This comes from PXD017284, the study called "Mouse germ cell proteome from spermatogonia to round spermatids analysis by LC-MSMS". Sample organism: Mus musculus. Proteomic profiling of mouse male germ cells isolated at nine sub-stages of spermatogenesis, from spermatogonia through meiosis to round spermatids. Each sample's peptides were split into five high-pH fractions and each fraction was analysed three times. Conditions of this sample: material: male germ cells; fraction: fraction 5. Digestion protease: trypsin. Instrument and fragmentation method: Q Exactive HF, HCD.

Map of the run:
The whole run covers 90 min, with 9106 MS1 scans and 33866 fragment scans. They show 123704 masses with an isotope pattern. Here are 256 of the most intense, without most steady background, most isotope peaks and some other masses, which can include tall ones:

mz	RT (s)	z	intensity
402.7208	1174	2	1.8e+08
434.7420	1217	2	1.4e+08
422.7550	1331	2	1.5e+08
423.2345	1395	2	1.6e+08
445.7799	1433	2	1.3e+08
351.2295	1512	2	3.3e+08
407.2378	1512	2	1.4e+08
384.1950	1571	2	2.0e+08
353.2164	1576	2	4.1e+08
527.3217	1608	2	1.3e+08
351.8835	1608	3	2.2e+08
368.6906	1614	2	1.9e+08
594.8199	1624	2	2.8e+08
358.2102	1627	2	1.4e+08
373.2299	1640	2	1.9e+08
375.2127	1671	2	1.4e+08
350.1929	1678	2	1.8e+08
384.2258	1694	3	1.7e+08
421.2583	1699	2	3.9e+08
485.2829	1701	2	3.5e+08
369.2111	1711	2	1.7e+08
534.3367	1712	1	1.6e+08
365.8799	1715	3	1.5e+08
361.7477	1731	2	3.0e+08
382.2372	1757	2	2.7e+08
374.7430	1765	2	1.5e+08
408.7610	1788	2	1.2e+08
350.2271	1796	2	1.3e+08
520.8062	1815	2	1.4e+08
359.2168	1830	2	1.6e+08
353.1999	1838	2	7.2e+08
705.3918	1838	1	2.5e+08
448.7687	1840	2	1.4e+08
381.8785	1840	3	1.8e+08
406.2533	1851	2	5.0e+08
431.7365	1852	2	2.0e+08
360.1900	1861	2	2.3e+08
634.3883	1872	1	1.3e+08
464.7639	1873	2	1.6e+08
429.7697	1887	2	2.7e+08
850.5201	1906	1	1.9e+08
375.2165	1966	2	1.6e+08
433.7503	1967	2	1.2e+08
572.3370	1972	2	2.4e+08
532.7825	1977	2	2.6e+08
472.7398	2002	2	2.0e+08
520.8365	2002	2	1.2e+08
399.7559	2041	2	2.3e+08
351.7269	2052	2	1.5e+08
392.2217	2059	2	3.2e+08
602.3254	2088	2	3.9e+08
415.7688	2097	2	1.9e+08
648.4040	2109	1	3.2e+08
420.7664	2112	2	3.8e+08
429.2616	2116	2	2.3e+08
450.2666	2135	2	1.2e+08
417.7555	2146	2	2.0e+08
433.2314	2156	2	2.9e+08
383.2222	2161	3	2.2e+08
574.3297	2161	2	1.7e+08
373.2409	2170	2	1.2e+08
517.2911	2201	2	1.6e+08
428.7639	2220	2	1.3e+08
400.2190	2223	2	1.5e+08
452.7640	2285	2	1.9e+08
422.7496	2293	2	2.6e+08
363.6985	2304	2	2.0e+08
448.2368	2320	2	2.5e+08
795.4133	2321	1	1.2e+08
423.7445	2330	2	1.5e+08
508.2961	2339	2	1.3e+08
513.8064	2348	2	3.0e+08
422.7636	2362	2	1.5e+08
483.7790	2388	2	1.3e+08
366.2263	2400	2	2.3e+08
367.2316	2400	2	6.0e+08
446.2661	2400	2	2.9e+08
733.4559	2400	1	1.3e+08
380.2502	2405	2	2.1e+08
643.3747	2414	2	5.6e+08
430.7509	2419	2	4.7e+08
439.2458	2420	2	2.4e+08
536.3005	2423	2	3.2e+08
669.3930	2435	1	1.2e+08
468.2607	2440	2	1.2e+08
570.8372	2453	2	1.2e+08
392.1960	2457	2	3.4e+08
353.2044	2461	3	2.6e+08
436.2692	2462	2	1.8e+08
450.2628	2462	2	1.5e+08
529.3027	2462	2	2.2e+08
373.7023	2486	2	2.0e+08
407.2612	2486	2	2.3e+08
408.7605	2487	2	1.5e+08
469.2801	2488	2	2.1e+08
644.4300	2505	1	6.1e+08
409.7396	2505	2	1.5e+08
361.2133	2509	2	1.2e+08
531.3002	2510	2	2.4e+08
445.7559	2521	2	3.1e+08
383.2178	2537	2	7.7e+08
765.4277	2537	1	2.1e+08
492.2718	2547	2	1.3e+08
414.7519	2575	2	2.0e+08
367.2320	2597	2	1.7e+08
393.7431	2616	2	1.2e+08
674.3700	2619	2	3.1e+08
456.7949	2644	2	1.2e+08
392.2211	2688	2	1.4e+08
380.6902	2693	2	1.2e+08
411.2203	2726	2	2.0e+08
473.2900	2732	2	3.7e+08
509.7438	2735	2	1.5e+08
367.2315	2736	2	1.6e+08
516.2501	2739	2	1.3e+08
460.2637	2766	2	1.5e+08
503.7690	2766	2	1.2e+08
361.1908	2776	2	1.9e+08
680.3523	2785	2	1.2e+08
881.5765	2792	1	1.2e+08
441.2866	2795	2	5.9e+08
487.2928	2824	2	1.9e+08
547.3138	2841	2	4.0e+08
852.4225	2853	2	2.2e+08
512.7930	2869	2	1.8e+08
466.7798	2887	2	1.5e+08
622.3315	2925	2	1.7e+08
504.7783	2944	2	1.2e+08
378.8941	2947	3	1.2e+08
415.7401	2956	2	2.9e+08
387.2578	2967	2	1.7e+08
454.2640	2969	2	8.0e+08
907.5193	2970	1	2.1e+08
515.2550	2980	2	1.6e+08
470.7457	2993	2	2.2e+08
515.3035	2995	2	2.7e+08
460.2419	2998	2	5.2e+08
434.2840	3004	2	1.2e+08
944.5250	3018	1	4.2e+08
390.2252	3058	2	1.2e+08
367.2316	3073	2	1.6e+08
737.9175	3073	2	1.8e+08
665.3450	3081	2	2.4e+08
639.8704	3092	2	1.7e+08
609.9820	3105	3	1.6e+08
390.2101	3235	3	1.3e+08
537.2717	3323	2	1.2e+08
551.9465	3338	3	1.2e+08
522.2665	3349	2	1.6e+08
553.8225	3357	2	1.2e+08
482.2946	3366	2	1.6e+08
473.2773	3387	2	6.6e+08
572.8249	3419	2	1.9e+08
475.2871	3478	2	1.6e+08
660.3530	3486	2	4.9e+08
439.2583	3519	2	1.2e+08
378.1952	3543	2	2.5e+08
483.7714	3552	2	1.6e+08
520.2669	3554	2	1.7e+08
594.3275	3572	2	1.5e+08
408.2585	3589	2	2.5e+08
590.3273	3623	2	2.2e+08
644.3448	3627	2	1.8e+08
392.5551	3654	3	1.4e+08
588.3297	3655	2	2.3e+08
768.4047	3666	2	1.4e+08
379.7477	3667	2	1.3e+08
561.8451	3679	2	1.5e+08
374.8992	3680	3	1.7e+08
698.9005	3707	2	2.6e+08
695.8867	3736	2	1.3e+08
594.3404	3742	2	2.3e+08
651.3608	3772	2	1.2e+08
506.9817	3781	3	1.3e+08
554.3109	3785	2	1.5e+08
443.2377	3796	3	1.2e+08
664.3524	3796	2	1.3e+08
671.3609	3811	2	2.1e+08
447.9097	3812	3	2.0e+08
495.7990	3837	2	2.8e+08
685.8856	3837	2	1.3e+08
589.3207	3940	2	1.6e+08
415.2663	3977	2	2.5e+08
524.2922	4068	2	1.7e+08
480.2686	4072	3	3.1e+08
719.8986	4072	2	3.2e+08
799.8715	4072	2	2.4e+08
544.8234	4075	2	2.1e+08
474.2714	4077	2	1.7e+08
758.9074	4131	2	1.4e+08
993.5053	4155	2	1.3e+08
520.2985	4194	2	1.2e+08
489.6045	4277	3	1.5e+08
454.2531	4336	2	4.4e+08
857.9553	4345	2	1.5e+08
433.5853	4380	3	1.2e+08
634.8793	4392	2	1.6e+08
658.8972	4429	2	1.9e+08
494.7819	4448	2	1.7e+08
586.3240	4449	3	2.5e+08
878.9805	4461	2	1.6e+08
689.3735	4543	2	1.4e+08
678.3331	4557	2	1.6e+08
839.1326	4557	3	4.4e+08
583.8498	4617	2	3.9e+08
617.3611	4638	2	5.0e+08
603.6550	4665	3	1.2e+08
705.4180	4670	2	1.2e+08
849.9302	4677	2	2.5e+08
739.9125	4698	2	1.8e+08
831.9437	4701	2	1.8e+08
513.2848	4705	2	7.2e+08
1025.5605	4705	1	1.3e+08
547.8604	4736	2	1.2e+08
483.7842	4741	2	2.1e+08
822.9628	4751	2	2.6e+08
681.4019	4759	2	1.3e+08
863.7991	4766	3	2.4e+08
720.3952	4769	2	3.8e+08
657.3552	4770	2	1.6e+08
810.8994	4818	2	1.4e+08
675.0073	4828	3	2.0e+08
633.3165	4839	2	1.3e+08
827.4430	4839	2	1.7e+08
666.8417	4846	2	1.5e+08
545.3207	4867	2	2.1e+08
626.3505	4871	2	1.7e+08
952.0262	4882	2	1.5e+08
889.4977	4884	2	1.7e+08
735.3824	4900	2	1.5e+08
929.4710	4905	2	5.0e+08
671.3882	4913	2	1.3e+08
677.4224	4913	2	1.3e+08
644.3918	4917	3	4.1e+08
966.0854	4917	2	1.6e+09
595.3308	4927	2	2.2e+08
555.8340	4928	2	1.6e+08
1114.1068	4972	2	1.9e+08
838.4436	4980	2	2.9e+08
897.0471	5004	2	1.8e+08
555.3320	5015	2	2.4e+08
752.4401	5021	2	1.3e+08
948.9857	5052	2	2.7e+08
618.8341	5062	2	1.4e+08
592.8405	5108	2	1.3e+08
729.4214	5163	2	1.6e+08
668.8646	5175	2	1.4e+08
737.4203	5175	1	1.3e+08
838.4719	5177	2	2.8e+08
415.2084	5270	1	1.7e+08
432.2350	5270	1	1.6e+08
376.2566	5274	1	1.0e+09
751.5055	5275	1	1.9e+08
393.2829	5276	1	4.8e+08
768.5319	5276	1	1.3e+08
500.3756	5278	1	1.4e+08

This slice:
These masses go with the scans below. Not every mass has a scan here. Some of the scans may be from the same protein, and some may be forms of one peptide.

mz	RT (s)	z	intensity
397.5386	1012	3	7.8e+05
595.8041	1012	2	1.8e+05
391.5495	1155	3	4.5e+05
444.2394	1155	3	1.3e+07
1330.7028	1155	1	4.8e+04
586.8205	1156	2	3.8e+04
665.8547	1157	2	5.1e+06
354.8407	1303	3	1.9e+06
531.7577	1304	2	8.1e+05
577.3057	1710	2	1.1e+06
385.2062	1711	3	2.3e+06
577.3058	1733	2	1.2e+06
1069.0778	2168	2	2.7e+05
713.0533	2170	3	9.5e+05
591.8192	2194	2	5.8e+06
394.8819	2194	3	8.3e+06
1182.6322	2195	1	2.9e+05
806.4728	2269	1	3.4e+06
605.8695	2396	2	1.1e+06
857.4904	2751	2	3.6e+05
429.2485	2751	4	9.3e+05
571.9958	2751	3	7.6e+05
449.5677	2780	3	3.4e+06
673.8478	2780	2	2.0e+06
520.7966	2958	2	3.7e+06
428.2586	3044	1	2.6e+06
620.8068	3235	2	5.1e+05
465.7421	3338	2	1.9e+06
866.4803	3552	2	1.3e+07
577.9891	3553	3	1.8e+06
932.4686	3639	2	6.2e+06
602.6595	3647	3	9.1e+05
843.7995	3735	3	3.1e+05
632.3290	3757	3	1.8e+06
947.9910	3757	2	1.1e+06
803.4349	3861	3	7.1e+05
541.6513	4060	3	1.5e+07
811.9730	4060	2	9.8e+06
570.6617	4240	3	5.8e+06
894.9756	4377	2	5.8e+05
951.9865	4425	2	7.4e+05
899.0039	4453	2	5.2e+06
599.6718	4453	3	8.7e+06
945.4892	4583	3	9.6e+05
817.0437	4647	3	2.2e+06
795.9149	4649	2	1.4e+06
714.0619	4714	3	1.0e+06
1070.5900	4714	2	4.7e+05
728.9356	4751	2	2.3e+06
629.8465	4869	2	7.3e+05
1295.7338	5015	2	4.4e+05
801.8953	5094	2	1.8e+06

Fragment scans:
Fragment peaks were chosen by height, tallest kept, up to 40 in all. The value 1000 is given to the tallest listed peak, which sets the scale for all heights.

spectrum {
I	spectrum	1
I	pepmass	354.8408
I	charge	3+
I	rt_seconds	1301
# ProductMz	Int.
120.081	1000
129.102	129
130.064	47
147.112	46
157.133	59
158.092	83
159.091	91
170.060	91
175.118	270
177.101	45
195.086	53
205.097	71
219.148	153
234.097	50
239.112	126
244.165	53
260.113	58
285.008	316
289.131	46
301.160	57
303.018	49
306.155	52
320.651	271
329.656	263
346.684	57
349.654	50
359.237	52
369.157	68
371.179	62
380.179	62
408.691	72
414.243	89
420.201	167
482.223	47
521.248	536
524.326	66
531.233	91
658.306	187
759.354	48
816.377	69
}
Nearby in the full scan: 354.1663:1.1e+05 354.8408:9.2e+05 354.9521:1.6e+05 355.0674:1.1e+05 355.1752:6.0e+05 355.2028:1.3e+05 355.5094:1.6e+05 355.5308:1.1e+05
Peak identities: 175.12: y1 +R, 306.16: y2 +M, 420.20: y3 +N, 521.25: y4 +T, 658.31: y5 +H, 329.66: y5(2+), 759.35: y6 +T, 380.18: y6(2+), 816.38: y7 +G, 408.69: y7(2+), 482.22: y8(2+) +F, 158.09: y1-NH3, 289.13: y2-NH3, 320.65: y5-H2O(2+), 371.18: y6-H2O(2+), 219.15: a2, 177.10: int(FG-CO), 205.10: int(FG), 239.11: int(TH), 120.08: imm(F)
Interpretation: VFGTHTNMR
ID confidence: very high
From: PR domain zinc finger protein 2 (Prdm2, A2A7B5)

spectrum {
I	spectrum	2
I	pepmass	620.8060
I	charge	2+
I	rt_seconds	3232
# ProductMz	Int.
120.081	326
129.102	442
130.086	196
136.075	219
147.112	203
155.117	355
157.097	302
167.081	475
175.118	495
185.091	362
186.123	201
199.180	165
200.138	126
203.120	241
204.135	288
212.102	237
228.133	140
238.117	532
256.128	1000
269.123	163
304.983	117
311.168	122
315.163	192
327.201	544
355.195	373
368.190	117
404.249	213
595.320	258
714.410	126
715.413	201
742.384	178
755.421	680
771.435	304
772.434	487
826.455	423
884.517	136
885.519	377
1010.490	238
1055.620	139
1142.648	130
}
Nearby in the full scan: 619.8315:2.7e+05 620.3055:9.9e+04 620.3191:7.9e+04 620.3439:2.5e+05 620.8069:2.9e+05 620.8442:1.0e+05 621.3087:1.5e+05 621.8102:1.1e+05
Peak identities: 175.12: y1 +R, 595.32: y5, 742.38: y6 +F, 1010.49: y9 +GPN, 203.12: a2, 120.08: imm(F), 136.08: imm(Y)
Interpretation: VMGPNFGYVTR
ID confidence: high
From: Protein-arginine deiminase type-4 (Padi4, Q9Z183)

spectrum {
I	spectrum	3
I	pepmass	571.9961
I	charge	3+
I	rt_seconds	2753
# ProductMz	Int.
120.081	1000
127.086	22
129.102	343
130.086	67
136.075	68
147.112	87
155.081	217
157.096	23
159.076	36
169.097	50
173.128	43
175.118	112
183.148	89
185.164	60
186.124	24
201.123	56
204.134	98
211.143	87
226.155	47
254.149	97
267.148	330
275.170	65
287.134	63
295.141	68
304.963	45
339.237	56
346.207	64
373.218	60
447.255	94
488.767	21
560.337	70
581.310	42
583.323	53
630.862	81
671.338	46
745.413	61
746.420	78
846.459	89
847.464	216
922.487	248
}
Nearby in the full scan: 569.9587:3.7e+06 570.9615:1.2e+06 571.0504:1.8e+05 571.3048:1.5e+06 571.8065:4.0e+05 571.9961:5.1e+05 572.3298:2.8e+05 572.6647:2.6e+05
Peak identities: 175.12: y1 +R, 373.22: y3 +PT, 581.31: y5 +AH, 922.49: y8 +PML, 630.86: y11(2+) +PLK, 201.12: b2 +LS, 173.13: a2
Interpretation: LSPGVPLKPMLAHPTR
ID confidence: high
From: DNA ligase 1 (Lig1, P37913)

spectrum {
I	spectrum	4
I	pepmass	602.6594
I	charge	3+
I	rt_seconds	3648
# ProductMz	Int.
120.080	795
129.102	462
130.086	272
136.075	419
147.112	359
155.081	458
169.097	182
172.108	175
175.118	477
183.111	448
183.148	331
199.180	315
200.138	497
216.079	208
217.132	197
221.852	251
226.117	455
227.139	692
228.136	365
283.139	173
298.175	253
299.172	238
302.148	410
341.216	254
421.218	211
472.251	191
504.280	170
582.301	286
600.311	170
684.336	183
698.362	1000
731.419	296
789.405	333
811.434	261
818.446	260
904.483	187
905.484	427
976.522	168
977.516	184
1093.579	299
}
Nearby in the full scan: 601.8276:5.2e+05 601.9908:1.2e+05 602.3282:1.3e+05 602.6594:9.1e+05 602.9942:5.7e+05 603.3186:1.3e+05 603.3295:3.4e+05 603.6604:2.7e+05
Peak identities: 147.11: y1 +K, 698.36: y6, 1093.58: y10, 228.14: b2 +QV, 299.17: b3 +A, 600.31: b6 +PGF, 129.10: y1-H2O, 130.09: y1-NH3, 582.30: b6-H2O, 977.52: b10-H2O, 200.14: a2, 226.12: int(APG), 283.14: int(GPQ), 298.18: int(LPS), 302.15: int(PGF), 421.22: int(PSHV), 472.25: int(PGFIG), 120.08: imm(F)
Interpretation: QVAPGFIGPQLPSHVMK
ID confidence: high
From: Ubiquitin carboxyl-terminal hydrolase 42 (Usp42, B2RQC2)

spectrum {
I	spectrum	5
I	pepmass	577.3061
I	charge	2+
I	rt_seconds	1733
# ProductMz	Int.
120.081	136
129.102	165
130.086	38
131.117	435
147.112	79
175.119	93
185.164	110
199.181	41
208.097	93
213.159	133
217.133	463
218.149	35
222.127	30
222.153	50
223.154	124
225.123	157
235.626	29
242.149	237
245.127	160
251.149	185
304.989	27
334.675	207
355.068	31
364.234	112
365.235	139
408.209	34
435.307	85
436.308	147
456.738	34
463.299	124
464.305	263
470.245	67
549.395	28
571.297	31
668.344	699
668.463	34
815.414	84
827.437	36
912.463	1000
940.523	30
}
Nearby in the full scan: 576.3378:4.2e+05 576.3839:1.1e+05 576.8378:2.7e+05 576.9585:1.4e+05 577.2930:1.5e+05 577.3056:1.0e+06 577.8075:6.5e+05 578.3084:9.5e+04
Peak identities: 175.12: y1 +R, 470.25: y4 +HAS, 571.30: y5 +T, 668.34: y6 +P, 334.68: y6(2+), 815.41: y7 +F, 408.21: y7(2+), 912.46: y8 +P, 456.74: y8(2+), 242.15: b2 +LQ, 245.13: y2-NH3, 225.12: b2-NH3, 120.08: imm(F)
Interpretation: LQPFPTHASR
ID confidence: very high
From: a variant or close relative of ARF GTPase-activating protein GIT2 (Git2, Q9JLQ2)

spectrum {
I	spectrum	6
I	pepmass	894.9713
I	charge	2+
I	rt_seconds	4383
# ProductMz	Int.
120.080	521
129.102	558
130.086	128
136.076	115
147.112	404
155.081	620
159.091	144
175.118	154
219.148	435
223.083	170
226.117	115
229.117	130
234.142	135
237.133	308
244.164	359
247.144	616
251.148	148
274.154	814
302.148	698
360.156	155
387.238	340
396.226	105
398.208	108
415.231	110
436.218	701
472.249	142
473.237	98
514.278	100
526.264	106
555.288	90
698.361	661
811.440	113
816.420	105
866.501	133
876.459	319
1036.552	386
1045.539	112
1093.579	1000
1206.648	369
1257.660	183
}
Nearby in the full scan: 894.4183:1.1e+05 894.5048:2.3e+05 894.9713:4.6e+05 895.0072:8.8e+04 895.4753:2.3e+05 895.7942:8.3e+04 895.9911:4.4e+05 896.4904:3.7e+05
Against scan 4, the neutral mass is about 17.03 Da lighter. Recurring here: that scan's y1, y6 and y10.
Peak identities: 147.11: y1 +K, 514.28: y4 +HVM, 698.36: y6 +PS, 811.44: y7 +L, 1036.55: y9 +PQ, 1093.58: y10 +G, 1206.65: y11 +I, 436.22: b5, 129.10: y1-H2O, 130.09: y1-NH3, 1257.66: b13-H2O, 226.12: int(APG), 302.15: int(PGF), 415.23: int(PGFI), 472.25: int(PGFIG), 120.08: imm(F)
Interpretation: [Gln->pyro-Glu]-QVAPGFIGPQLPSHVMK
ID confidence: very high
From: Ubiquitin carboxyl-terminal hydrolase 42 (Usp42, B2RQC2)

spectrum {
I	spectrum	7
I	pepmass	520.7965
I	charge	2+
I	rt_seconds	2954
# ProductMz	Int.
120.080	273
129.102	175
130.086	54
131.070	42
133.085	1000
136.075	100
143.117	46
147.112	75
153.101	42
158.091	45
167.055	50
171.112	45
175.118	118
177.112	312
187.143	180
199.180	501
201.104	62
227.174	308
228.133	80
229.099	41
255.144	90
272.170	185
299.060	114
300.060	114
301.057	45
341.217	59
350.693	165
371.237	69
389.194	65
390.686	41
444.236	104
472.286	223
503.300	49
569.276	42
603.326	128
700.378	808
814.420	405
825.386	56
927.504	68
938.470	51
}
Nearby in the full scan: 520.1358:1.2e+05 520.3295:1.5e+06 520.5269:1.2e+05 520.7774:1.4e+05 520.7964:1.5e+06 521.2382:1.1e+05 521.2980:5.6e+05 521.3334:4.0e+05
Peak identities: 175.12: y1 +R, 272.17: y2 +P, 371.24: y3 +V, 472.29: y4 +T, 603.33: y5 +M, 700.38: y6 +P, 350.69: y6(2+), 814.42: y7 +N, 927.50: y8 +L, 227.17: b2 +IL, 341.22: b3 +N, 158.09: y1-NH3, 255.14: y2-NH3, 228.13: y4-NH3(2+), 199.18: a2, 201.10: int(PM-CO), 229.10: int(PM)
Interpretation: ILNPMTVPR
ID confidence: very high
From: Conserved oligomeric Golgi complex subunit 3 (Cog3, Q8CI04)

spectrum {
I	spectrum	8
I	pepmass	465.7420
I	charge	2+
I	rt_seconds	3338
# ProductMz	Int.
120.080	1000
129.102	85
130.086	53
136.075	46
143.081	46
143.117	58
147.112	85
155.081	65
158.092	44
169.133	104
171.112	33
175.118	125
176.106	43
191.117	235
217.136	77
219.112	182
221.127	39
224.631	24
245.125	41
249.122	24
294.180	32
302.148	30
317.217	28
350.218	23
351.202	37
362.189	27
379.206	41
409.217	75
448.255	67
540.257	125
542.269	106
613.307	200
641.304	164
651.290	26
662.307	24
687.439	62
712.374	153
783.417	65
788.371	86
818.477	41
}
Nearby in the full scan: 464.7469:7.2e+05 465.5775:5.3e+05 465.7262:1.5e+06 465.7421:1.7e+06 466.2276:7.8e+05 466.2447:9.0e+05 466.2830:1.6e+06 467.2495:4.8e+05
Peak identities: 175.12: y1 +R, 379.21: y3 +GF, 542.27: y4 +Y, 613.31: y5 +A, 712.37: y6 +V, 783.42: y7 +A, 219.11: b2 +FA, 158.09: y1-NH3, 191.12: a2, 143.12: int(AV-CO), 171.11: int(AV), 120.08: imm(F), 136.08: imm(Y)
Interpretation: FAVAYGFR
ID confidence: very high
From: Cytosolic iron-sulfur assembly component 3 (Ciao3, Q7TMW6)
Likely also present: AAFTMFSR, 2+, precursor 465.73. Ions: 143.08: b2, 409.22: y3, 540.26: y4, 641.30: y5, 788.37: y6

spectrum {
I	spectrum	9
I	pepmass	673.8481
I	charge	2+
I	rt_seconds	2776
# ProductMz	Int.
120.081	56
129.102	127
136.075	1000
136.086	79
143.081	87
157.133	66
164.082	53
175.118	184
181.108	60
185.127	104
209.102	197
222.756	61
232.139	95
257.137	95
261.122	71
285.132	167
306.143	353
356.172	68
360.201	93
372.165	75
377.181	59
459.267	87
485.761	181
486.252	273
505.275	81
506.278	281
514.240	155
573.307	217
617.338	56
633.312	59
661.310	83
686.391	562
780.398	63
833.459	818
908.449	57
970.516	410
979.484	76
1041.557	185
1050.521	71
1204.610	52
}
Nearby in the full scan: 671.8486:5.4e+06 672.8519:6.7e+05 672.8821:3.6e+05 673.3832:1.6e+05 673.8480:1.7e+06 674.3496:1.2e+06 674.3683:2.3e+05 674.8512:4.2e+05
Peak identities: 175.12: y1 +R, 232.14: y2 +G, 360.20: y3 +Q, 459.27: y4 +V, 573.31: y5 +N, 686.39: y6 +L, 833.46: y7 +F, 970.52: y8 +H, 485.76: y8(2+), 1041.56: y9 +A, 1204.61: y10 +Y, 143.08: b2 +AA, 306.14: b3 +Y, 377.18: b4 +A, 514.24: b5 +H, 661.31: b6 +F, 633.31: a6, 181.11: int(AH-CO), 209.10: int(AH), 257.14: int(HF-CO), 285.13: int(HF), 356.17: int(AHF), 372.17: int(YAH), 120.08: imm(F), 136.08: imm(Y)
Interpretation: AAYAHFLNVQGR
ID confidence: very high
From: Iron-sulfur cluster assembly factor IBA57, mitochondrial (Iba57, Q8CAK1)

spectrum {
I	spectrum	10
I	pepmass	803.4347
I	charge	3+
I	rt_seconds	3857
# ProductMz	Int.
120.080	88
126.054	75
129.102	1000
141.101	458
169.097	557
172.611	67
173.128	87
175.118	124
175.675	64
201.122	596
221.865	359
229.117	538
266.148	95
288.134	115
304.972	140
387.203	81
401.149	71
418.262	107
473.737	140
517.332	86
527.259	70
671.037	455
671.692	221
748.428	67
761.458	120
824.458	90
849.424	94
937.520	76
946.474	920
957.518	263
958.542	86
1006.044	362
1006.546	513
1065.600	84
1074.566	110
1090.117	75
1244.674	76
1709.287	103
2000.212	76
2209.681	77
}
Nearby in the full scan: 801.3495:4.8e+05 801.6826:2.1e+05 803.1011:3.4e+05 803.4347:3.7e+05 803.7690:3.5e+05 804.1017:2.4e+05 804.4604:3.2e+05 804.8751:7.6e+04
Peak identities: 175.12: y1 +R, 849.42: y8, 946.47: y9 +P, 473.74: y9(2+), 1074.57: y10 +K, 1244.67: y12 +GL, 957.52: y19(2+), 1006.04: y20(2+) +P, 229.12: b2 +VE, 201.12: a2, 266.15: int(PAP), 288.13: int(VMG), 1006.55: y20(2+) 13C
Interpretation: VEPAPPATSLSLGLKPGQTVMGTR at M+1
ID confidence: high
From: Histone-lysine N-methyltransferase 2D (Kmt2d, Q6PDK2)

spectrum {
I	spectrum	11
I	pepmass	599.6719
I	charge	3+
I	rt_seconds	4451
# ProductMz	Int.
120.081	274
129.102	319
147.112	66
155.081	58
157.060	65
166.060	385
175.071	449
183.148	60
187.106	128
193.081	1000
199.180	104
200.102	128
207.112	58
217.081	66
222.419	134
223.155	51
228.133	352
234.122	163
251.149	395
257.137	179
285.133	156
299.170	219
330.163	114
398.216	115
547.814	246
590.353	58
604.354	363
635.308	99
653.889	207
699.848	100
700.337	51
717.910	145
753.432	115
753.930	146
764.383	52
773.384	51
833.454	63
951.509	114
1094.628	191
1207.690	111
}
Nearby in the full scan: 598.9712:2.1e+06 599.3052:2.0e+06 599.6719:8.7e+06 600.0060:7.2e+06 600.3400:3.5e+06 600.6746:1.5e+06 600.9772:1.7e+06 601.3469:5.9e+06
Peak identities: 193.08: y2 +SS, 129.10: b2(2+) +KK, 1094.63: b11, 547.81: b11(2+), 1207.69: b12 +I, 604.35: b12(2+), 653.89: b13(2+) +V, 717.91: b14(2+) +Q, 753.43: b15(2+) +A, 175.07: y2-H2O, 155.08: int(GP), 187.11: int(SV), 200.10: int(QA), 217.08: int(SE), 228.13: int(VQ), 299.17: int(VQA), 330.16: int(SEL), 753.93: b15(2+) 13C
Interpretation: KKPAGPSVSELIVQAVSS
ID confidence: high
From: Histone H1.1 (H1-1, P43275)

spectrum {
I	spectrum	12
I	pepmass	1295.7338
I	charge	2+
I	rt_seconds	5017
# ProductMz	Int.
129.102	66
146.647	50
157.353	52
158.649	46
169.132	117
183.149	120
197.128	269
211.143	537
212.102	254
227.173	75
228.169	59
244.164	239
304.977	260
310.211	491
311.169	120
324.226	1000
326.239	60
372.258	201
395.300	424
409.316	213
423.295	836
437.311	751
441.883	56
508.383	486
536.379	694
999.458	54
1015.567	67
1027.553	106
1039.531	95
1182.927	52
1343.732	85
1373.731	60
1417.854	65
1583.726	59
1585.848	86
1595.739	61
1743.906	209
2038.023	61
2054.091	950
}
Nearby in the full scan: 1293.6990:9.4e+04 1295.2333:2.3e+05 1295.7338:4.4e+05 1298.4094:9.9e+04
Peak identities: 244.16: y2 +PK, 372.26: y3 +K, 1015.57: y9, 1343.73: y12 +SQI, 1585.85: y14 +LE, 1743.91: y16 +SA, 2054.09: y19 +PNV, 1027.55: y19(2+), 197.13: b2 +VP, 310.21: b3 +L, 423.30: b4 +L, 536.38: b5 +L, 129.10: y1-H2O, 169.13: a2, 395.30: a4, 508.38: a5, 183.15: int(PL-CO), 211.14: int(PL), 212.10: int(PN), 227.17: int(LL), 228.17: int(VK), 311.17: int(PNV), 324.23: int(PLL), 437.31: int(PLLL)
Interpretation: VPLLLPNVSALESQIEMGNIVKPK at M+1
ID confidence: high
From: Reticulon-4 (Rtn4, Q99P72)

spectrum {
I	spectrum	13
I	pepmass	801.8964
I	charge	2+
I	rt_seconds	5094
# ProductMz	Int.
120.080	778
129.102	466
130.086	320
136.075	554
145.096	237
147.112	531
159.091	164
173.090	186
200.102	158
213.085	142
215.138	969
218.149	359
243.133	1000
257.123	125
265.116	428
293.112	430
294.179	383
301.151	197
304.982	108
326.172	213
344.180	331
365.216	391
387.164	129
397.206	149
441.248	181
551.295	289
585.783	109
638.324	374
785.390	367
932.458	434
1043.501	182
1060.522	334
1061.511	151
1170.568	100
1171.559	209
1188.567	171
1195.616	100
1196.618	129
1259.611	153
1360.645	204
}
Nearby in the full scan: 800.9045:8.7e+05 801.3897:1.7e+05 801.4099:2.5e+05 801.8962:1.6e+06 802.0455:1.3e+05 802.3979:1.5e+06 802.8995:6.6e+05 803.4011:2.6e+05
Peak identities: 147.11: y1 +K, 218.15: y2 +A, 365.22: y3 +F, 551.30: y4 +W, 638.32: y5 +S, 785.39: y6 +F, 932.46: y7 +F, 1060.52: y8 +Q, 1188.57: y9 +Q, 1259.61: y10 +A, 1360.65: y11 +T, 243.13: b2 +IE, 344.18: b3 +T, 129.10: y1-H2O, 130.09: y1-NH3, 1043.50: y8-NH3, 1170.57: y9-H2O, 1171.56: y9-NH3, 585.78: y9-H2O(2+), 326.17: b3-H2O, 397.21: b4-H2O, 215.14: a2, 145.10: int(TA-CO), 173.09: int(TA), 200.10: int(AQ), 257.12: int(QQ), 301.15: int(TAQ), 120.08: imm(F), 159.09: imm(W)
Interpretation: IETAQQFFSWFAK
ID confidence: very high
From: Conserved oligomeric Golgi complex subunit 3 (Cog3, Q8CI04)

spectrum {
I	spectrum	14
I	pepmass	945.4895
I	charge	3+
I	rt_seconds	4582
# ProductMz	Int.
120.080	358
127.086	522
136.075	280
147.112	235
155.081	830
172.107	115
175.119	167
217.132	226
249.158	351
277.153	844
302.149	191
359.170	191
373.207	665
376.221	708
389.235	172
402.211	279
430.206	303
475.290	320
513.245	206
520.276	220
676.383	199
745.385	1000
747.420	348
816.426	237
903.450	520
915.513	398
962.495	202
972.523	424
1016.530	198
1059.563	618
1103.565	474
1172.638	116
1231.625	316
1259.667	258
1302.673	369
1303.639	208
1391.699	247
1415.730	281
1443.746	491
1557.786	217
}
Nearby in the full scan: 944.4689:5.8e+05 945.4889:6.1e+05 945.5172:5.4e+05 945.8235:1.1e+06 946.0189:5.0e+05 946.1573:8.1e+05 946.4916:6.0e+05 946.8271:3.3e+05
Peak identities: 147.11: y1 +K, 389.24: y3 +LE, 676.38: y6 +SSL, 747.42: y7 +A, 915.51: y9 +PA, 972.52: y10 +G, 1059.56: y11 +S, 1172.64: y12 +L, 1259.67: y13 +S, 1443.75: y15 +PS, 1557.79: y16 +N, 155.08: b2 +GP, 302.15: b3 +F, 359.17: b4 +G, 430.21: b5 +A, 1391.70: b15, 513.25: b6-H2O, 127.09: a2, 402.21: a5, 120.08: imm(F)
Interpretation: GPFGATGGTPAHLLNPSSLSGPAASSLLEK
ID confidence: very high
From: Histone-lysine N-methyltransferase 2D (Kmt2d, Q6PDK2)
Likely also present: IYVVLAQSISAPQFPEK, 2+, precursor 945.52. Ions: 277.15: b2, 373.21: y3, 376.22: b3, 475.29: b4, 520.28: y4, 745.39: y6, 816.43: y7, 903.45: y8, 1016.53: y9, 1103.57: y10, 1231.63: y11

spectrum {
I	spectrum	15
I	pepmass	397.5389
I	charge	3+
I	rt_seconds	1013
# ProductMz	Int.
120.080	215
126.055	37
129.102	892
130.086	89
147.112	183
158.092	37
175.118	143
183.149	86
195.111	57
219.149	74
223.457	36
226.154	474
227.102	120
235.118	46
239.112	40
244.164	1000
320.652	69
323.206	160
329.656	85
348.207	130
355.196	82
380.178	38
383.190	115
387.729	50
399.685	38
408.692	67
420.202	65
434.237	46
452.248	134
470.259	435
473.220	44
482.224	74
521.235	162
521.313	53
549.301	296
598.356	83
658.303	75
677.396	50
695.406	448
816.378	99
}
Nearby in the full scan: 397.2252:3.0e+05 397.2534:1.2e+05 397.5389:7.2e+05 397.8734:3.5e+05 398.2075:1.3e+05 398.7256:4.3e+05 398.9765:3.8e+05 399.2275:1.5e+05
Against scan 1, the neutral mass is about 128.09 Da heavier. Recurring here: scan 1's y1, y3, y5, y5(2+), y6(2+), y7, y7(2+) and y8(2+).
Peak identities: 175.12: y1 +R, 420.20: y3 +NM, 658.30: y5 +HT, 329.66: y5(2+), 380.18: y6(2+) +T, 816.38: y7 +G, 408.69: y7(2+), 482.22: y8(2+) +F, 158.09: y1-NH3, 320.65: y5-H2O(2+), 399.69: y7-H2O(2+), 473.22: y8-H2O(2+), 120.08: imm(F)
Interpretation: KVFGTHTNMR
ID confidence: very high
From: PR domain zinc finger protein 2 (Prdm2, A2A7B5)

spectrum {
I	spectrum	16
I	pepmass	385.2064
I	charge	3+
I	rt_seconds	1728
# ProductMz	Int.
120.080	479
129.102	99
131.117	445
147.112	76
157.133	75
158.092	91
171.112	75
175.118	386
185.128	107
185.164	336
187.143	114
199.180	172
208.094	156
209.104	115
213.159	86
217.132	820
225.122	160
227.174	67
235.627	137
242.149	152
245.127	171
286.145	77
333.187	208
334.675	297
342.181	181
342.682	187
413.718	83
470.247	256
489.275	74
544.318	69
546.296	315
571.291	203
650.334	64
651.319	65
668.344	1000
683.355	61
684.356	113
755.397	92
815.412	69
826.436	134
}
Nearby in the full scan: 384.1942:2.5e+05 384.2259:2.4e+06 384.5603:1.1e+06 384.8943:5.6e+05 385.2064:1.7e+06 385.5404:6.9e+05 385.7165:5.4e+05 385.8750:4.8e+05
The same neutral mass as scan 5, in a different charge state and at about the same time. Shared peaks include scan 5's b2, y1, y4, y5, y6, y6(2+) and y7.
Peak identities: 175.12: y1 +R, 333.19: y3 +AS, 470.25: y4 +H, 235.63: y4(2+), 571.29: y5 +T, 668.34: y6 +P, 334.68: y6(2+), 815.41: y7 +F, 242.15: b2 +LQ, 158.09: y1-NH3, 650.33: y6-H2O, 651.32: y6-NH3, 225.12: b2-NH3, 209.10: int(HA), 217.13: int(PF-CO), 245.13: int(PF), 342.18: int(PFP), 120.08: imm(F)
Interpretation: LQPFPTHASR
ID confidence: very high
From: a variant or close relative of ARF GTPase-activating protein GIT2 (Git2, Q9JLQ2)

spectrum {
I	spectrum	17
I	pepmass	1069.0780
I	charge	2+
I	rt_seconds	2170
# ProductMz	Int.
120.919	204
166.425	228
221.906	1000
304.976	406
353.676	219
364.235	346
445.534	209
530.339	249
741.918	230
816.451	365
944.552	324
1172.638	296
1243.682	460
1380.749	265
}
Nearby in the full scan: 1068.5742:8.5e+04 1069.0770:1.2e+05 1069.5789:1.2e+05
Peak identities: 816.45: y8, 944.55: y9 +K, 1172.64: y11 +VE, 1243.68: y12 +A, 1380.75: y13 +H, 364.24: b3 +LLH
Interpretation: LLHTQYHAVEKPSSGLSIR at M+1
ID confidence: high
From: Cytosolic iron-sulfur assembly component 3 (Ciao3, Q7TMW6)

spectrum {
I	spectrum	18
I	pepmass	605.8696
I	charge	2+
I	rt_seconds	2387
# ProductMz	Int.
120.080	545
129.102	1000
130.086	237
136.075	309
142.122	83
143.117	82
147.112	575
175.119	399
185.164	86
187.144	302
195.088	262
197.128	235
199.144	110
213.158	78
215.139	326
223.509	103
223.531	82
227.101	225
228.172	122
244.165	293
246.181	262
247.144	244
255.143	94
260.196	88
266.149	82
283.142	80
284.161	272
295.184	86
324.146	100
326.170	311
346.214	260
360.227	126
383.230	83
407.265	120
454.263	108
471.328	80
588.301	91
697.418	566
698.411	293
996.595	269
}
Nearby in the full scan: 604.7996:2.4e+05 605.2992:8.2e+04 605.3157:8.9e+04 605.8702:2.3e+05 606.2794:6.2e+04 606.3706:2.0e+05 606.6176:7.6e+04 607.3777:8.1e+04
Peak identities: 147.11: y1 +K, 244.17: y2 +P, 471.33: y4 +VK, 697.42: y6 +PE, 215.14: b2 +LT, 129.10: y1-H2O, 130.09: y1-NH3, 197.13: b2-H2O, 284.16: b3-H2O, 383.23: b4-H2O, 187.14: a2, 326.17: int(PEV), 454.26: int(PEVK)
Interpretation: LTSVLPEVKPK
ID confidence: very high
From: Histone-lysine N-methyltransferase 2D (Kmt2d, Q6PDK2)

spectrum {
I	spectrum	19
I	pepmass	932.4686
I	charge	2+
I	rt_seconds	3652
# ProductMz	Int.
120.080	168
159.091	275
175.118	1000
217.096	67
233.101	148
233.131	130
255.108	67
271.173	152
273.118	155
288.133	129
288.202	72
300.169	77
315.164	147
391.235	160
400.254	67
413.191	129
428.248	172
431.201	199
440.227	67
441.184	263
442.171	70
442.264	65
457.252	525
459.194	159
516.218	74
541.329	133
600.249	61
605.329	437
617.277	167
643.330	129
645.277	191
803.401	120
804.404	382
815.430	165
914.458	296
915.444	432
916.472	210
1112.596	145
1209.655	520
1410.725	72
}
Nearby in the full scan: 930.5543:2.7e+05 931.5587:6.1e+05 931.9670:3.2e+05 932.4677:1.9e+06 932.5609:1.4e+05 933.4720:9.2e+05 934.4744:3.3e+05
Peak identities: none
Interpretation: unidentified

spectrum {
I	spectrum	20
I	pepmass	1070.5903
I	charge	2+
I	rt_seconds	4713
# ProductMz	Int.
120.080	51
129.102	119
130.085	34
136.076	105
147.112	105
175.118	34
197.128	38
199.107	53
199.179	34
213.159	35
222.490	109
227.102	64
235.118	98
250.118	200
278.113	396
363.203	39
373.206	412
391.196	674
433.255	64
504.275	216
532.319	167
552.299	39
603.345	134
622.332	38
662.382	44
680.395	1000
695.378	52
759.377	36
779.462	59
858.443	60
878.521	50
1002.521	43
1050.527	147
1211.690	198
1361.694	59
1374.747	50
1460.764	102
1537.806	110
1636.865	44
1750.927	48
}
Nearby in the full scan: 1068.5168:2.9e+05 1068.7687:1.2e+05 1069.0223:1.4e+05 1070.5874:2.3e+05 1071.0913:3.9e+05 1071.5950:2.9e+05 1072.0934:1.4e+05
Peak identities: 147.11: y1 +K, 373.21: y3 +PE, 680.40: y6 +PPL, 779.46: y7 +V, 278.11: b2 +NY, 391.20: b3 +L, 504.28: b4 +L, 603.35: b5 +V, 129.10: y1-H2O, 130.09: y1-NH3, 662.38: y6-H2O, 250.12: a2, 363.20: a3, 197.13: int(VP), 199.11: int(PE-CO), 213.16: int(LV), 227.10: int(PE), 235.12: int(PH), 433.26: int(PHVV), 532.32: int(PHVVV), 136.08: imm(Y)
Interpretation: NYLLVYYPHVVVPPLPEK
ID confidence: very high
From: Sorting nexin-4 (Snx4, Q91YJ2)

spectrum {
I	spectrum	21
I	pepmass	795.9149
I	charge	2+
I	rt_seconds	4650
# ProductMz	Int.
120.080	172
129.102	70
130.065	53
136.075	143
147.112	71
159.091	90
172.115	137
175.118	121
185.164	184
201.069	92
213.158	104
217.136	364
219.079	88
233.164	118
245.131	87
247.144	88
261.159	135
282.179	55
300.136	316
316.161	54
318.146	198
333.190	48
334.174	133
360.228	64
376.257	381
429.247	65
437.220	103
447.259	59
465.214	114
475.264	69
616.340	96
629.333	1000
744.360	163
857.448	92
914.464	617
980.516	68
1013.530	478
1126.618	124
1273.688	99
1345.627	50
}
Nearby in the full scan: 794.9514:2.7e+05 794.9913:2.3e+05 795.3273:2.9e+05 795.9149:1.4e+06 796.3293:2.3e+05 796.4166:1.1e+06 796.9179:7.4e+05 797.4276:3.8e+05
Peak identities: 175.12: y1 +R, 629.33: y7, 744.36: y8 +D, 857.45: y9 +I, 914.46: y10 +G, 1013.53: y11 +V, 1126.62: y12 +I, 1273.69: y13 +F, 219.08: b2 +MS, 318.15: b3 +V, 465.21: b4 +F, 201.07: b2-H2O, 300.14: b3-H2O, 437.22: a4, 185.16: int(IV-CO), 213.16: int(IV), 233.16: int(FI-CO), 247.14: int(VF), 261.16: int(FI), 334.17: int(SVF), 360.23: int(VFI), 447.26: int(SVFI), 120.08: imm(F)
Interpretation: MSVFIVGIDPTGAAGR
ID confidence: very high
From: Multiple PDZ domain protein (Mpdz, Q8VBX6)

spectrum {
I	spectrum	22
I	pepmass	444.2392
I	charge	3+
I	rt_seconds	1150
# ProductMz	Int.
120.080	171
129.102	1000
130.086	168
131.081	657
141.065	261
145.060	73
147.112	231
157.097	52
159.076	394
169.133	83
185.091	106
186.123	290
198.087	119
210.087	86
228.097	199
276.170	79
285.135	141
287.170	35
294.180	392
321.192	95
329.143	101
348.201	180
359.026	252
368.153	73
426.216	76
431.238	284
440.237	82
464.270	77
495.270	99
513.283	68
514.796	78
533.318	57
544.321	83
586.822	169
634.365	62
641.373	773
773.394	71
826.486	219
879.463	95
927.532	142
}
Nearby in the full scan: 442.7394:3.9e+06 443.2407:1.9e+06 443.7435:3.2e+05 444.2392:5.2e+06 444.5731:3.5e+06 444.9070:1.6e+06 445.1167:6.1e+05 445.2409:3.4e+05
Peak identities: 147.11: y1 +K, 294.18: y2 +F, 431.24: y3 +H, 544.32: y4 +L, 641.37: y5 +P, 321.19: y5(2+), 826.49: y7 +GK, 927.53: y8 +T, 464.27: y8(2+), 514.80: y9(2+) +T, 586.82: y11(2+) +GS, 159.08: b2 +GT, 129.10: y1-H2O, 130.09: y1-NH3, 276.17: y2-H2O, 141.07: b2-H2O, 198.09: b3-H2O, 131.08: a2, 145.06: int(GS), 186.12: int(GK), 285.14: int(HF), 287.17: int(TGK), 348.20: int(PLH), 495.27: int(PLHF), 120.08: imm(F)
Interpretation: GTGSTTGKPLHFK
ID confidence: very high
From: Peptidyl-prolyl cis-trans isomerase D (Ppid, Q9CR16)

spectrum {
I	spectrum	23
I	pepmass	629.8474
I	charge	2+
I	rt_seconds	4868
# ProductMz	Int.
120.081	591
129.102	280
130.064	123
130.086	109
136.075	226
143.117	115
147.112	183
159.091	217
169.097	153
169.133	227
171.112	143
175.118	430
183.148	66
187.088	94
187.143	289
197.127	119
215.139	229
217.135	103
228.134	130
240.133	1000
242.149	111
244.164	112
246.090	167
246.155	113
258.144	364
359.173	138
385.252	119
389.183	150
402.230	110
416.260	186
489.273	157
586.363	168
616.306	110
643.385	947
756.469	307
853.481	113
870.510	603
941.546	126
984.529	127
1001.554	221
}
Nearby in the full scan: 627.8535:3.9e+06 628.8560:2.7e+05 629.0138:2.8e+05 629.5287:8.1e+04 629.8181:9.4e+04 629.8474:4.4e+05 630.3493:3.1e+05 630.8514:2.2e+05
Peak identities: none
Interpretation: unknown

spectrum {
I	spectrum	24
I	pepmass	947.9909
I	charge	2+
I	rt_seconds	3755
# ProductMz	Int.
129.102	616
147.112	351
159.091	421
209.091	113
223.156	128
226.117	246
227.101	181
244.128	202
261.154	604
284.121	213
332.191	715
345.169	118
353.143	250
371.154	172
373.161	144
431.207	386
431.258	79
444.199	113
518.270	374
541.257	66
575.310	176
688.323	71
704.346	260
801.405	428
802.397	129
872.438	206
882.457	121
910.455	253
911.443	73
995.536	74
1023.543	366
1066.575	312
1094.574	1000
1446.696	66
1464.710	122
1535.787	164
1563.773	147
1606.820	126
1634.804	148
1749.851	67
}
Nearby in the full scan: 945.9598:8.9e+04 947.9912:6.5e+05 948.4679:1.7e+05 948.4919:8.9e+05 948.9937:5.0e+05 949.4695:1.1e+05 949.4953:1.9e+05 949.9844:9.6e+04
Peak identities: 147.11: y1 +K, 261.15: y2 +N, 332.19: y3 +A, 431.26: y4 +V, 575.31: y6 +GS, 704.35: y7 +E, 801.41: y8 +P, 872.44: y9 +A, 910.46: b7, 1023.54: b8 +L, 1094.57: b9 +A, 1464.71: b13, 1563.77: b14 +V, 1634.80: b15 +A, 129.10: y1-H2O, 244.13: y2-NH3, 1066.58: y11-H2O, 1446.70: b13-H2O, 882.46: a7, 995.54: a8, 1535.79: a14, 1606.82: a15, 209.09: int(PE-H2O), 227.10: int(PE), 284.12: int(PEG), 371.15: int(PEGS), 541.26: int(PEGSVA)
Interpretation: RFMQTFVLAPEGSVANK
ID confidence: very high
From: Ras GTPase-activating protein-binding protein 1 (G3bp1, P97855)

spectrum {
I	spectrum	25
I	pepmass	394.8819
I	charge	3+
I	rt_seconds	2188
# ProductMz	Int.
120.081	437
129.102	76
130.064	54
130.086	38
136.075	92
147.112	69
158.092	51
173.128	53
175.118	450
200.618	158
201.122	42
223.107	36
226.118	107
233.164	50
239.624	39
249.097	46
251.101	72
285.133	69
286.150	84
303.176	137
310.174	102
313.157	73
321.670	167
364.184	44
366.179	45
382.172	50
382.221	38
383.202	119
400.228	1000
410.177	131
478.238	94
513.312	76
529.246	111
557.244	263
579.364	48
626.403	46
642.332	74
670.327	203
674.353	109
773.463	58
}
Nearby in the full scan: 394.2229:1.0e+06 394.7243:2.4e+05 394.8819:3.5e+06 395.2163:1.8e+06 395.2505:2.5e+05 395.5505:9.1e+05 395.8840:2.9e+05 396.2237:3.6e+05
Peak identities: 175.12: y1 +R, 303.18: y2 +Q, 400.23: y3 +P, 200.62: y3(2+), 513.31: y4 +I, 773.46: y6 +FL, 410.18: b4, 557.24: b5 +F, 670.33: b6 +L, 158.09: y1-NH3, 286.15: y2-NH3, 382.22: y3-H2O, 383.20: y3-NH3, 529.25: a5, 642.33: a6, 226.12: int(PQ), 285.13: int(HF), 120.08: imm(F), 201.12: y3(2+) 13C
Interpretation: SGQHFLIPQR
ID confidence: very high
From: ARF GTPase-activating protein GIT2 (Git2, Q9JLQ2)

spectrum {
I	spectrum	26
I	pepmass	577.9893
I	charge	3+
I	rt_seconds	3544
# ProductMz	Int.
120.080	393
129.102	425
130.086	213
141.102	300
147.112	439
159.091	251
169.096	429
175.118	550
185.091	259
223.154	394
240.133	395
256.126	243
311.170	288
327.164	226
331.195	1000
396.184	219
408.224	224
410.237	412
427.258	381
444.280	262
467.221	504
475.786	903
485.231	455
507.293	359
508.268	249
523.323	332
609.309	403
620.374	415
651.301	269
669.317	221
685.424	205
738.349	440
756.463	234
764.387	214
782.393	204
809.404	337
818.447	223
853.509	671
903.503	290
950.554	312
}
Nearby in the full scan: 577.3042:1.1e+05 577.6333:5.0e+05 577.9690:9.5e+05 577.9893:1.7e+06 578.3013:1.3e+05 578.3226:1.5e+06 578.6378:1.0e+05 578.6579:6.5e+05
Peak identities: 147.11: y1 +K, 331.20: y3 +PS, 444.28: y4 +L, 685.42: y7 +AAV, 756.46: y8 +A, 853.51: y9 +P, 427.26: y9(2+), 950.55: y10 +P, 475.79: y10(2+), 185.09: b2 +SP, 256.13: b3 +A, 327.16: b4 +A, 485.23: b6 +SA, 669.32: b8 +PS, 782.39: b9 +L, 129.10: y1-H2O, 130.09: y1-NH3, 523.32: y11-H2O(2+), 396.18: b5-H2O, 467.22: b6-H2O, 651.30: b8-H2O, 764.39: b9-H2O, 141.10: int(PA-CO), 169.10: int(PA), 240.13: int(PAA), 311.17: int(PAAA), 408.22: int(PPAAA), 410.24: int(PAAAV), 507.29: int(PPAAAV)
Interpretation: SPAASAPSLPPAAAVLPSK
ID confidence: very high
From: Reticulon-4 (Rtn4, Q99P72)

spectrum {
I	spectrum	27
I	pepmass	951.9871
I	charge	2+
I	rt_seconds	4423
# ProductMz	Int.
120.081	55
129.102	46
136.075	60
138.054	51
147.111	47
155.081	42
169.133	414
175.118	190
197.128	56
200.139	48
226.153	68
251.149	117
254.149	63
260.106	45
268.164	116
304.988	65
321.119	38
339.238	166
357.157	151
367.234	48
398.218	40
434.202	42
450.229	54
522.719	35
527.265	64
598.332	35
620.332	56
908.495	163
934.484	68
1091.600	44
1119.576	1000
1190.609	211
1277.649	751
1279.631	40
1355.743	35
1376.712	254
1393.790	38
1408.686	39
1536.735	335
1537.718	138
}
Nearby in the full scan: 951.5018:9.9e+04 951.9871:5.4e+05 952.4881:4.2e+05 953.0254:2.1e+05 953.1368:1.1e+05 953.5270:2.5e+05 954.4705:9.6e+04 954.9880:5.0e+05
Peak identities: 175.12: y1 +R, 450.23: y4 +TSS, 620.33: y6 +AV, 1119.58: y11, 1190.61: y12 +A, 1277.65: y13 +S, 1376.71: y14 +V, 1536.74: y15 +C[Carbamidomethyl], 268.16: b3 +LGP, 367.23: b4 +V, 527.27: b5 +C[Carbamidomethyl], 934.48: b10-H2O, 339.24: a4, 155.08: int(GP), 169.13: int(PV-CO), 197.13: int(PV), 254.15: int(GPV), 260.11: int(VC[Carbamidomethyl]), 357.16: int(PVC[Carbamidomethyl])
Interpretation: LGPVC[Carbamidomethyl]VSAPASMLAVTSSR
ID confidence: very high
From: PR domain zinc finger protein 2 (Prdm2, A2A7B5)

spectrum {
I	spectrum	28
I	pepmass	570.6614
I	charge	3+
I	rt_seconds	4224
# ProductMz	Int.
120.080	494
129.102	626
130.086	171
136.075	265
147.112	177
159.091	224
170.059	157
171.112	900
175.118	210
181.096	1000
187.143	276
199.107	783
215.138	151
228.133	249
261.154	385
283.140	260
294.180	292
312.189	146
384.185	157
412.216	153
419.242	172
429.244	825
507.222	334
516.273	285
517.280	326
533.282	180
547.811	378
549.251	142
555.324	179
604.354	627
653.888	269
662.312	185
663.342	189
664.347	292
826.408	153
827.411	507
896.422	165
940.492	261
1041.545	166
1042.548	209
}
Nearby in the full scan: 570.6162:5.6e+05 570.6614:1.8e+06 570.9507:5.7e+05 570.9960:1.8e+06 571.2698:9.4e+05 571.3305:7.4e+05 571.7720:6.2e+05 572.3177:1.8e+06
Against scan 11, the neutral mass is about 87.03 Da lighter. Recurring here: that scan's b2(2+), b11(2+), b12(2+) and b13(2+).
Peak identities: 129.10: b2(2+) +KK, 547.81: b11(2+), 604.35: b12(2+) +I, 653.89: b13(2+) +V
Interpretation: KKPAGPSVSELIVQAVS
ID confidence: moderate
From: Histone H1.1 (H1-1, P43275), if the peptide is right

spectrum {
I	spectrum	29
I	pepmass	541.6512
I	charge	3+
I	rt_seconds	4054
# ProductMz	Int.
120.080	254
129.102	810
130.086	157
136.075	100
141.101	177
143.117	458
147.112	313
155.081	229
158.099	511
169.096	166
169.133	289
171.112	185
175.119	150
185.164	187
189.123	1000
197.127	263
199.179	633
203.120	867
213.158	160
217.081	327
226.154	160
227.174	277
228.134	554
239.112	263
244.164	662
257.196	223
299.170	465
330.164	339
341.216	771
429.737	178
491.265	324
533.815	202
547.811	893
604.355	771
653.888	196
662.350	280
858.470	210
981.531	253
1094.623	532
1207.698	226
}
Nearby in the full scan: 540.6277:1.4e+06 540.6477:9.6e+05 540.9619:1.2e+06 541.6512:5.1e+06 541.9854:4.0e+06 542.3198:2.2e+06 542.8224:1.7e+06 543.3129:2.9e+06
Against scan 11, the neutral mass is about 174.06 Da lighter. Recurring here: that scan's b2(2+), b11, b11(2+), b12, b12(2+) and b13(2+).
Peak identities: 189.12: y2 +AV, 257.20: b2 +KK, 129.10: b2(2+), 981.53: b10, 491.27: b10(2+), 1094.62: b11 +L, 547.81: b11(2+), 1207.70: b12 +I, 604.36: b12(2+), 653.89: b13(2+) +V, 171.11: y2-H2O, 299.17: y3-H2O, 330.16: int(SEL), 341.22: int(IVQ)
Interpretation: KKPAGPSVSELIVQAV
ID confidence: high
From: Histone H1.1 (H1-1, P43275)

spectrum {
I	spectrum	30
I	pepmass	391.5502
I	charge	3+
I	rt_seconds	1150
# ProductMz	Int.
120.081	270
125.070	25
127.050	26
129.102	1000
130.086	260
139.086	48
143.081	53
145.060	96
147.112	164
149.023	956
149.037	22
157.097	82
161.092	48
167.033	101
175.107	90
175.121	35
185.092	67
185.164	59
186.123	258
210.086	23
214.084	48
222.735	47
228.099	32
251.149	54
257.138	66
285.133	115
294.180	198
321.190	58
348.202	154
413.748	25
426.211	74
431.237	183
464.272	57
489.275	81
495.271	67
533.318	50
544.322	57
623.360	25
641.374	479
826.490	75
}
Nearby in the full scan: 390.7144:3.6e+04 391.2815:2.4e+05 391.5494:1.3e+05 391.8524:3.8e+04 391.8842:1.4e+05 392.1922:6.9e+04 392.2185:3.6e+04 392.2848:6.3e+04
Relative to scan 22, the neutral mass is about 158.07 Da lighter. The two peak together, so the shorter may have broken off the longer in the ion source. The peaks in common include scan 22's y1, y2, y3, y4, y5, y5(2+), y7 and y8(2+).
Peak identities: 147.11: y1 +K, 294.18: y2 +F, 431.24: y3 +H, 544.32: y4 +L, 641.37: y5 +P, 321.19: y5(2+), 826.49: y7 +GK, 413.75: y7(2+), 464.27: y8(2+) +T, 145.06: b2 +GS, 129.10: y1-H2O, 130.09: y1-NH3, 127.05: b2-H2O, 228.10: b3-H2O, 348.20: int(PLH), 495.27: int(PLHF), 120.08: imm(F)
Interpretation: GSTTGKPLHFK
ID confidence: very high
From: Peptidyl-prolyl cis-trans isomerase D (Ppid, Q9CR16)

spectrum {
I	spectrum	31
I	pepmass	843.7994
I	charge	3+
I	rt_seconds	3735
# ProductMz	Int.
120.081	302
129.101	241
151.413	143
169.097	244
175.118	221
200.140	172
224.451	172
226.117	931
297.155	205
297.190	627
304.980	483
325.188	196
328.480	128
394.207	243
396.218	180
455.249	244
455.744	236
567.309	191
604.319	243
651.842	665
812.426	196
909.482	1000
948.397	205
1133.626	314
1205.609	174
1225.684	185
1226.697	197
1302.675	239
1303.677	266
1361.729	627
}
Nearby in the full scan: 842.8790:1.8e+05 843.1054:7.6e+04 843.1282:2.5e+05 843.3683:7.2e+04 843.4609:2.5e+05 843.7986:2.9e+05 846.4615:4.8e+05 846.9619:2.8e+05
Peak identities: 175.12: y1 +R, 812.43: y9, 909.48: y10 +P, 455.25: y10(2+), 1205.61: y13 +PQA, 1302.68: y14 +P, 651.84: y14(2+), 396.22: b4, 1225.68: b12, 297.16: int(PQA), 394.21: int(PPQA), 1226.70: b12 13C, 1303.68: y14 13C
Interpretation: LPGQLLPAHGLQPPQAPPGGQAGGLR at M+2
ID confidence: low
From: Histone-lysine N-methyltransferase 2D (Kmt2d, Q6PDK2), if the peptide is right

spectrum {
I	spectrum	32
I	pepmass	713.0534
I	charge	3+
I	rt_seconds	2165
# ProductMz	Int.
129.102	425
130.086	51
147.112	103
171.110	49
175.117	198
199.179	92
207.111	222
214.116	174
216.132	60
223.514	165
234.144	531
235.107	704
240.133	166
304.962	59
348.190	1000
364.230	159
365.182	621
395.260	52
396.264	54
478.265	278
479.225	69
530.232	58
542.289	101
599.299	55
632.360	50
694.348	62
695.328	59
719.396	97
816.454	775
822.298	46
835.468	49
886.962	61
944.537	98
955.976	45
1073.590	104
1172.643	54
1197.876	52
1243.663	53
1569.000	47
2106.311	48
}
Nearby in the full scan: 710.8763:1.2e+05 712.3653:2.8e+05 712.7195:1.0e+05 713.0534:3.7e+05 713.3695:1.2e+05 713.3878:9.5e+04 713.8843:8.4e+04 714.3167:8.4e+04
Peak identities: 175.12: y1 +R, 632.36: y6, 719.40: y7 +S, 816.45: y8 +P, 944.54: y9 +K, 1073.59: y10 +E, 1172.64: y11 +V, 1243.66: y12 +A, 886.96: y16(2+), 364.23: b3 +LLH, 199.18: a2, 530.23: int(HTQY)
Interpretation: LLHTQYHAVEKPSSGLSIR at M+1
ID confidence: high
From: Cytosolic iron-sulfur assembly component 3 (Ciao3, Q7TMW6)

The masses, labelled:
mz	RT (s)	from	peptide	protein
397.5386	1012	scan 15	KVFGTHTNMR	Prdm2
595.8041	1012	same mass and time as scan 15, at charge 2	KVFGTHTNMR	Prdm2
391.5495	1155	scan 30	GSTTGKPLHFK	Ppid
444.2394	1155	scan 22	GTGSTTGKPLHFK	Ppid
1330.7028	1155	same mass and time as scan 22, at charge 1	GTGSTTGKPLHFK	Ppid
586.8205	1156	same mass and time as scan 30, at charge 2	GSTTGKPLHFK	Ppid
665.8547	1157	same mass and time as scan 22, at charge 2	GTGSTTGKPLHFK	Ppid
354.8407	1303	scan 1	VFGTHTNMR	Prdm2
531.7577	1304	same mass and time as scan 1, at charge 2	VFGTHTNMR	Prdm2
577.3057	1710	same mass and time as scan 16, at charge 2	LQPFPTHASR	a variant or close relative of Git2
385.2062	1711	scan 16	LQPFPTHASR	a variant or close relative of Git2
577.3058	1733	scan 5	LQPFPTHASR	a variant or close relative of Git2
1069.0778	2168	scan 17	LLHTQYHAVEKPSSGLSIR at M+1	Ciao3
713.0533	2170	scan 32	LLHTQYHAVEKPSSGLSIR at M+1	Ciao3
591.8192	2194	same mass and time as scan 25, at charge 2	SGQHFLIPQR	Git2
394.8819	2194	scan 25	SGQHFLIPQR	Git2
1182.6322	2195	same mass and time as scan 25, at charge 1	SGQHFLIPQR	Git2
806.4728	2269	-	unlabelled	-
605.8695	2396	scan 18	LTSVLPEVKPK	Kmt2d
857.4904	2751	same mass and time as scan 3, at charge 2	LSPGVPLKPMLAHPTR	Lig1
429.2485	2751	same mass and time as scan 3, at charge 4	LSPGVPLKPMLAHPTR	Lig1
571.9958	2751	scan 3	LSPGVPLKPMLAHPTR	Lig1
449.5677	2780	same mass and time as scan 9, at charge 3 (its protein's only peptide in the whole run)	AAYAHFLNVQGR	Iba57 (rests on one peptide)
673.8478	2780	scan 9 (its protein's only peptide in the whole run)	AAYAHFLNVQGR	Iba57 (rests on one peptide)
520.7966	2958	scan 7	ILNPMTVPR	Cog3
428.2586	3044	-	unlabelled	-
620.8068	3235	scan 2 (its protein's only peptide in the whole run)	VMGPNFGYVTR	Padi4 (rests on one peptide)
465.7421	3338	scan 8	FAVAYGFR	Ciao3
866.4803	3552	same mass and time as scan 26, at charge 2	SPAASAPSLPPAAAVLPSK	Rtn4
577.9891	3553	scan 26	SPAASAPSLPPAAAVLPSK	Rtn4
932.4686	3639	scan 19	unlabelled	-
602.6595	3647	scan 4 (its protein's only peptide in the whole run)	QVAPGFIGPQLPSHVMK	Usp42 (rests on one peptide)
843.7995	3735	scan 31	LPGQLLPAHGLQPPQAPPGGQAGGLR at M+2 (uncertain)	Kmt2d, if the peptide is right
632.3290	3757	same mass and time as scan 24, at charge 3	RFMQTFVLAPEGSVANK	G3bp1
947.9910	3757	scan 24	RFMQTFVLAPEGSVANK	G3bp1
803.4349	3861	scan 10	VEPAPPATSLSLGLKPGQTVMGTR at M+1	Kmt2d
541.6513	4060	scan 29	KKPAGPSVSELIVQAV	H1-1
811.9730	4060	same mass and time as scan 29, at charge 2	KKPAGPSVSELIVQAV	H1-1
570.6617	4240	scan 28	KKPAGPSVSELIVQAVS (uncertain)	H1-1, if the peptide is right
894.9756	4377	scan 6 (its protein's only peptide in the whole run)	[Gln->pyro-Glu]-QVAPGFIGPQLPSHVMK	Usp42 (rests on one peptide)
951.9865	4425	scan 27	LGPVC[Carbamidomethyl]VSAPASMLAVTSSR	Prdm2
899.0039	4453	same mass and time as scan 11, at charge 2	KKPAGPSVSELIVQAVSS	H1-1
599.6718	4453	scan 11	KKPAGPSVSELIVQAVSS	H1-1
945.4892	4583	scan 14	GPFGATGGTPAHLLNPSSLSGPAASSLLEK	Kmt2d
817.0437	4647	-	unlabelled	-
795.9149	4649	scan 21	MSVFIVGIDPTGAAGR	Mpdz
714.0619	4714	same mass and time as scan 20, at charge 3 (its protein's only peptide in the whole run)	NYLLVYYPHVVVPPLPEK	Snx4 (rests on one peptide)
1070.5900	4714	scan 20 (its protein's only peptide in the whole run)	NYLLVYYPHVVVPPLPEK	Snx4 (rests on one peptide)
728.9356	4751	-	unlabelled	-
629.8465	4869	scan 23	unlabelled	-
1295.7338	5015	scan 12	VPLLLPNVSALESQIEMGNIVKPK at M+1	Rtn4
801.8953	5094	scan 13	IETAQQFFSWFAK	Cog3

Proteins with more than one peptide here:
- Scans 1, 15 and 27: 3 peptides of PR domain zinc finger protein 2 (Prdm2, A2A7B5). These scans cover residues 484-493 and 710-728 of its 1709 residues.
- Scans 5, 16 and 25: 2 peptides of ARF GTPase-activating protein GIT2 (Git2, Q9JLQ2) or of its close relatives.
- Scans 7 and 13: 2 peptides of Conserved oligomeric Golgi complex subunit 3 (Cog3, Q8CI04). These scans cover residues 94-106 and 641-649 of its 820 residues.
- Scans 8, 17 and 32: 2 peptides of Cytosolic iron-sulfur assembly component 3 (Ciao3, Q7TMW6). These scans cover residues 364-371 and 457-475 of its 476 residues.
- Scans 10, 14 and 18: 3 peptides of Histone-lysine N-methyltransferase 2D (Kmt2d, Q6PDK2). These scans cover residues 3103-3113, 3133-3156 and 3177-3206 of its 5588 residues. Scan 31 may belong here too.
- Scans 11 and 29: 2 peptides of Histone H1.1 (H1-1, P43275). These scans cover residues 35-52 of its 213 residues. Scan 28 may belong here too.
- Scans 12 and 26: 2 peptides of Reticulon-4 (Rtn4, Q99P72). These scans cover residues 109-127 and 918-941 of its 1162 residues.
- Scans 22 and 30: 2 peptides of Peptidyl-prolyl cis-trans isomerase D (Ppid, Q9CR16). These scans cover residues 57-69 of its 370 residues.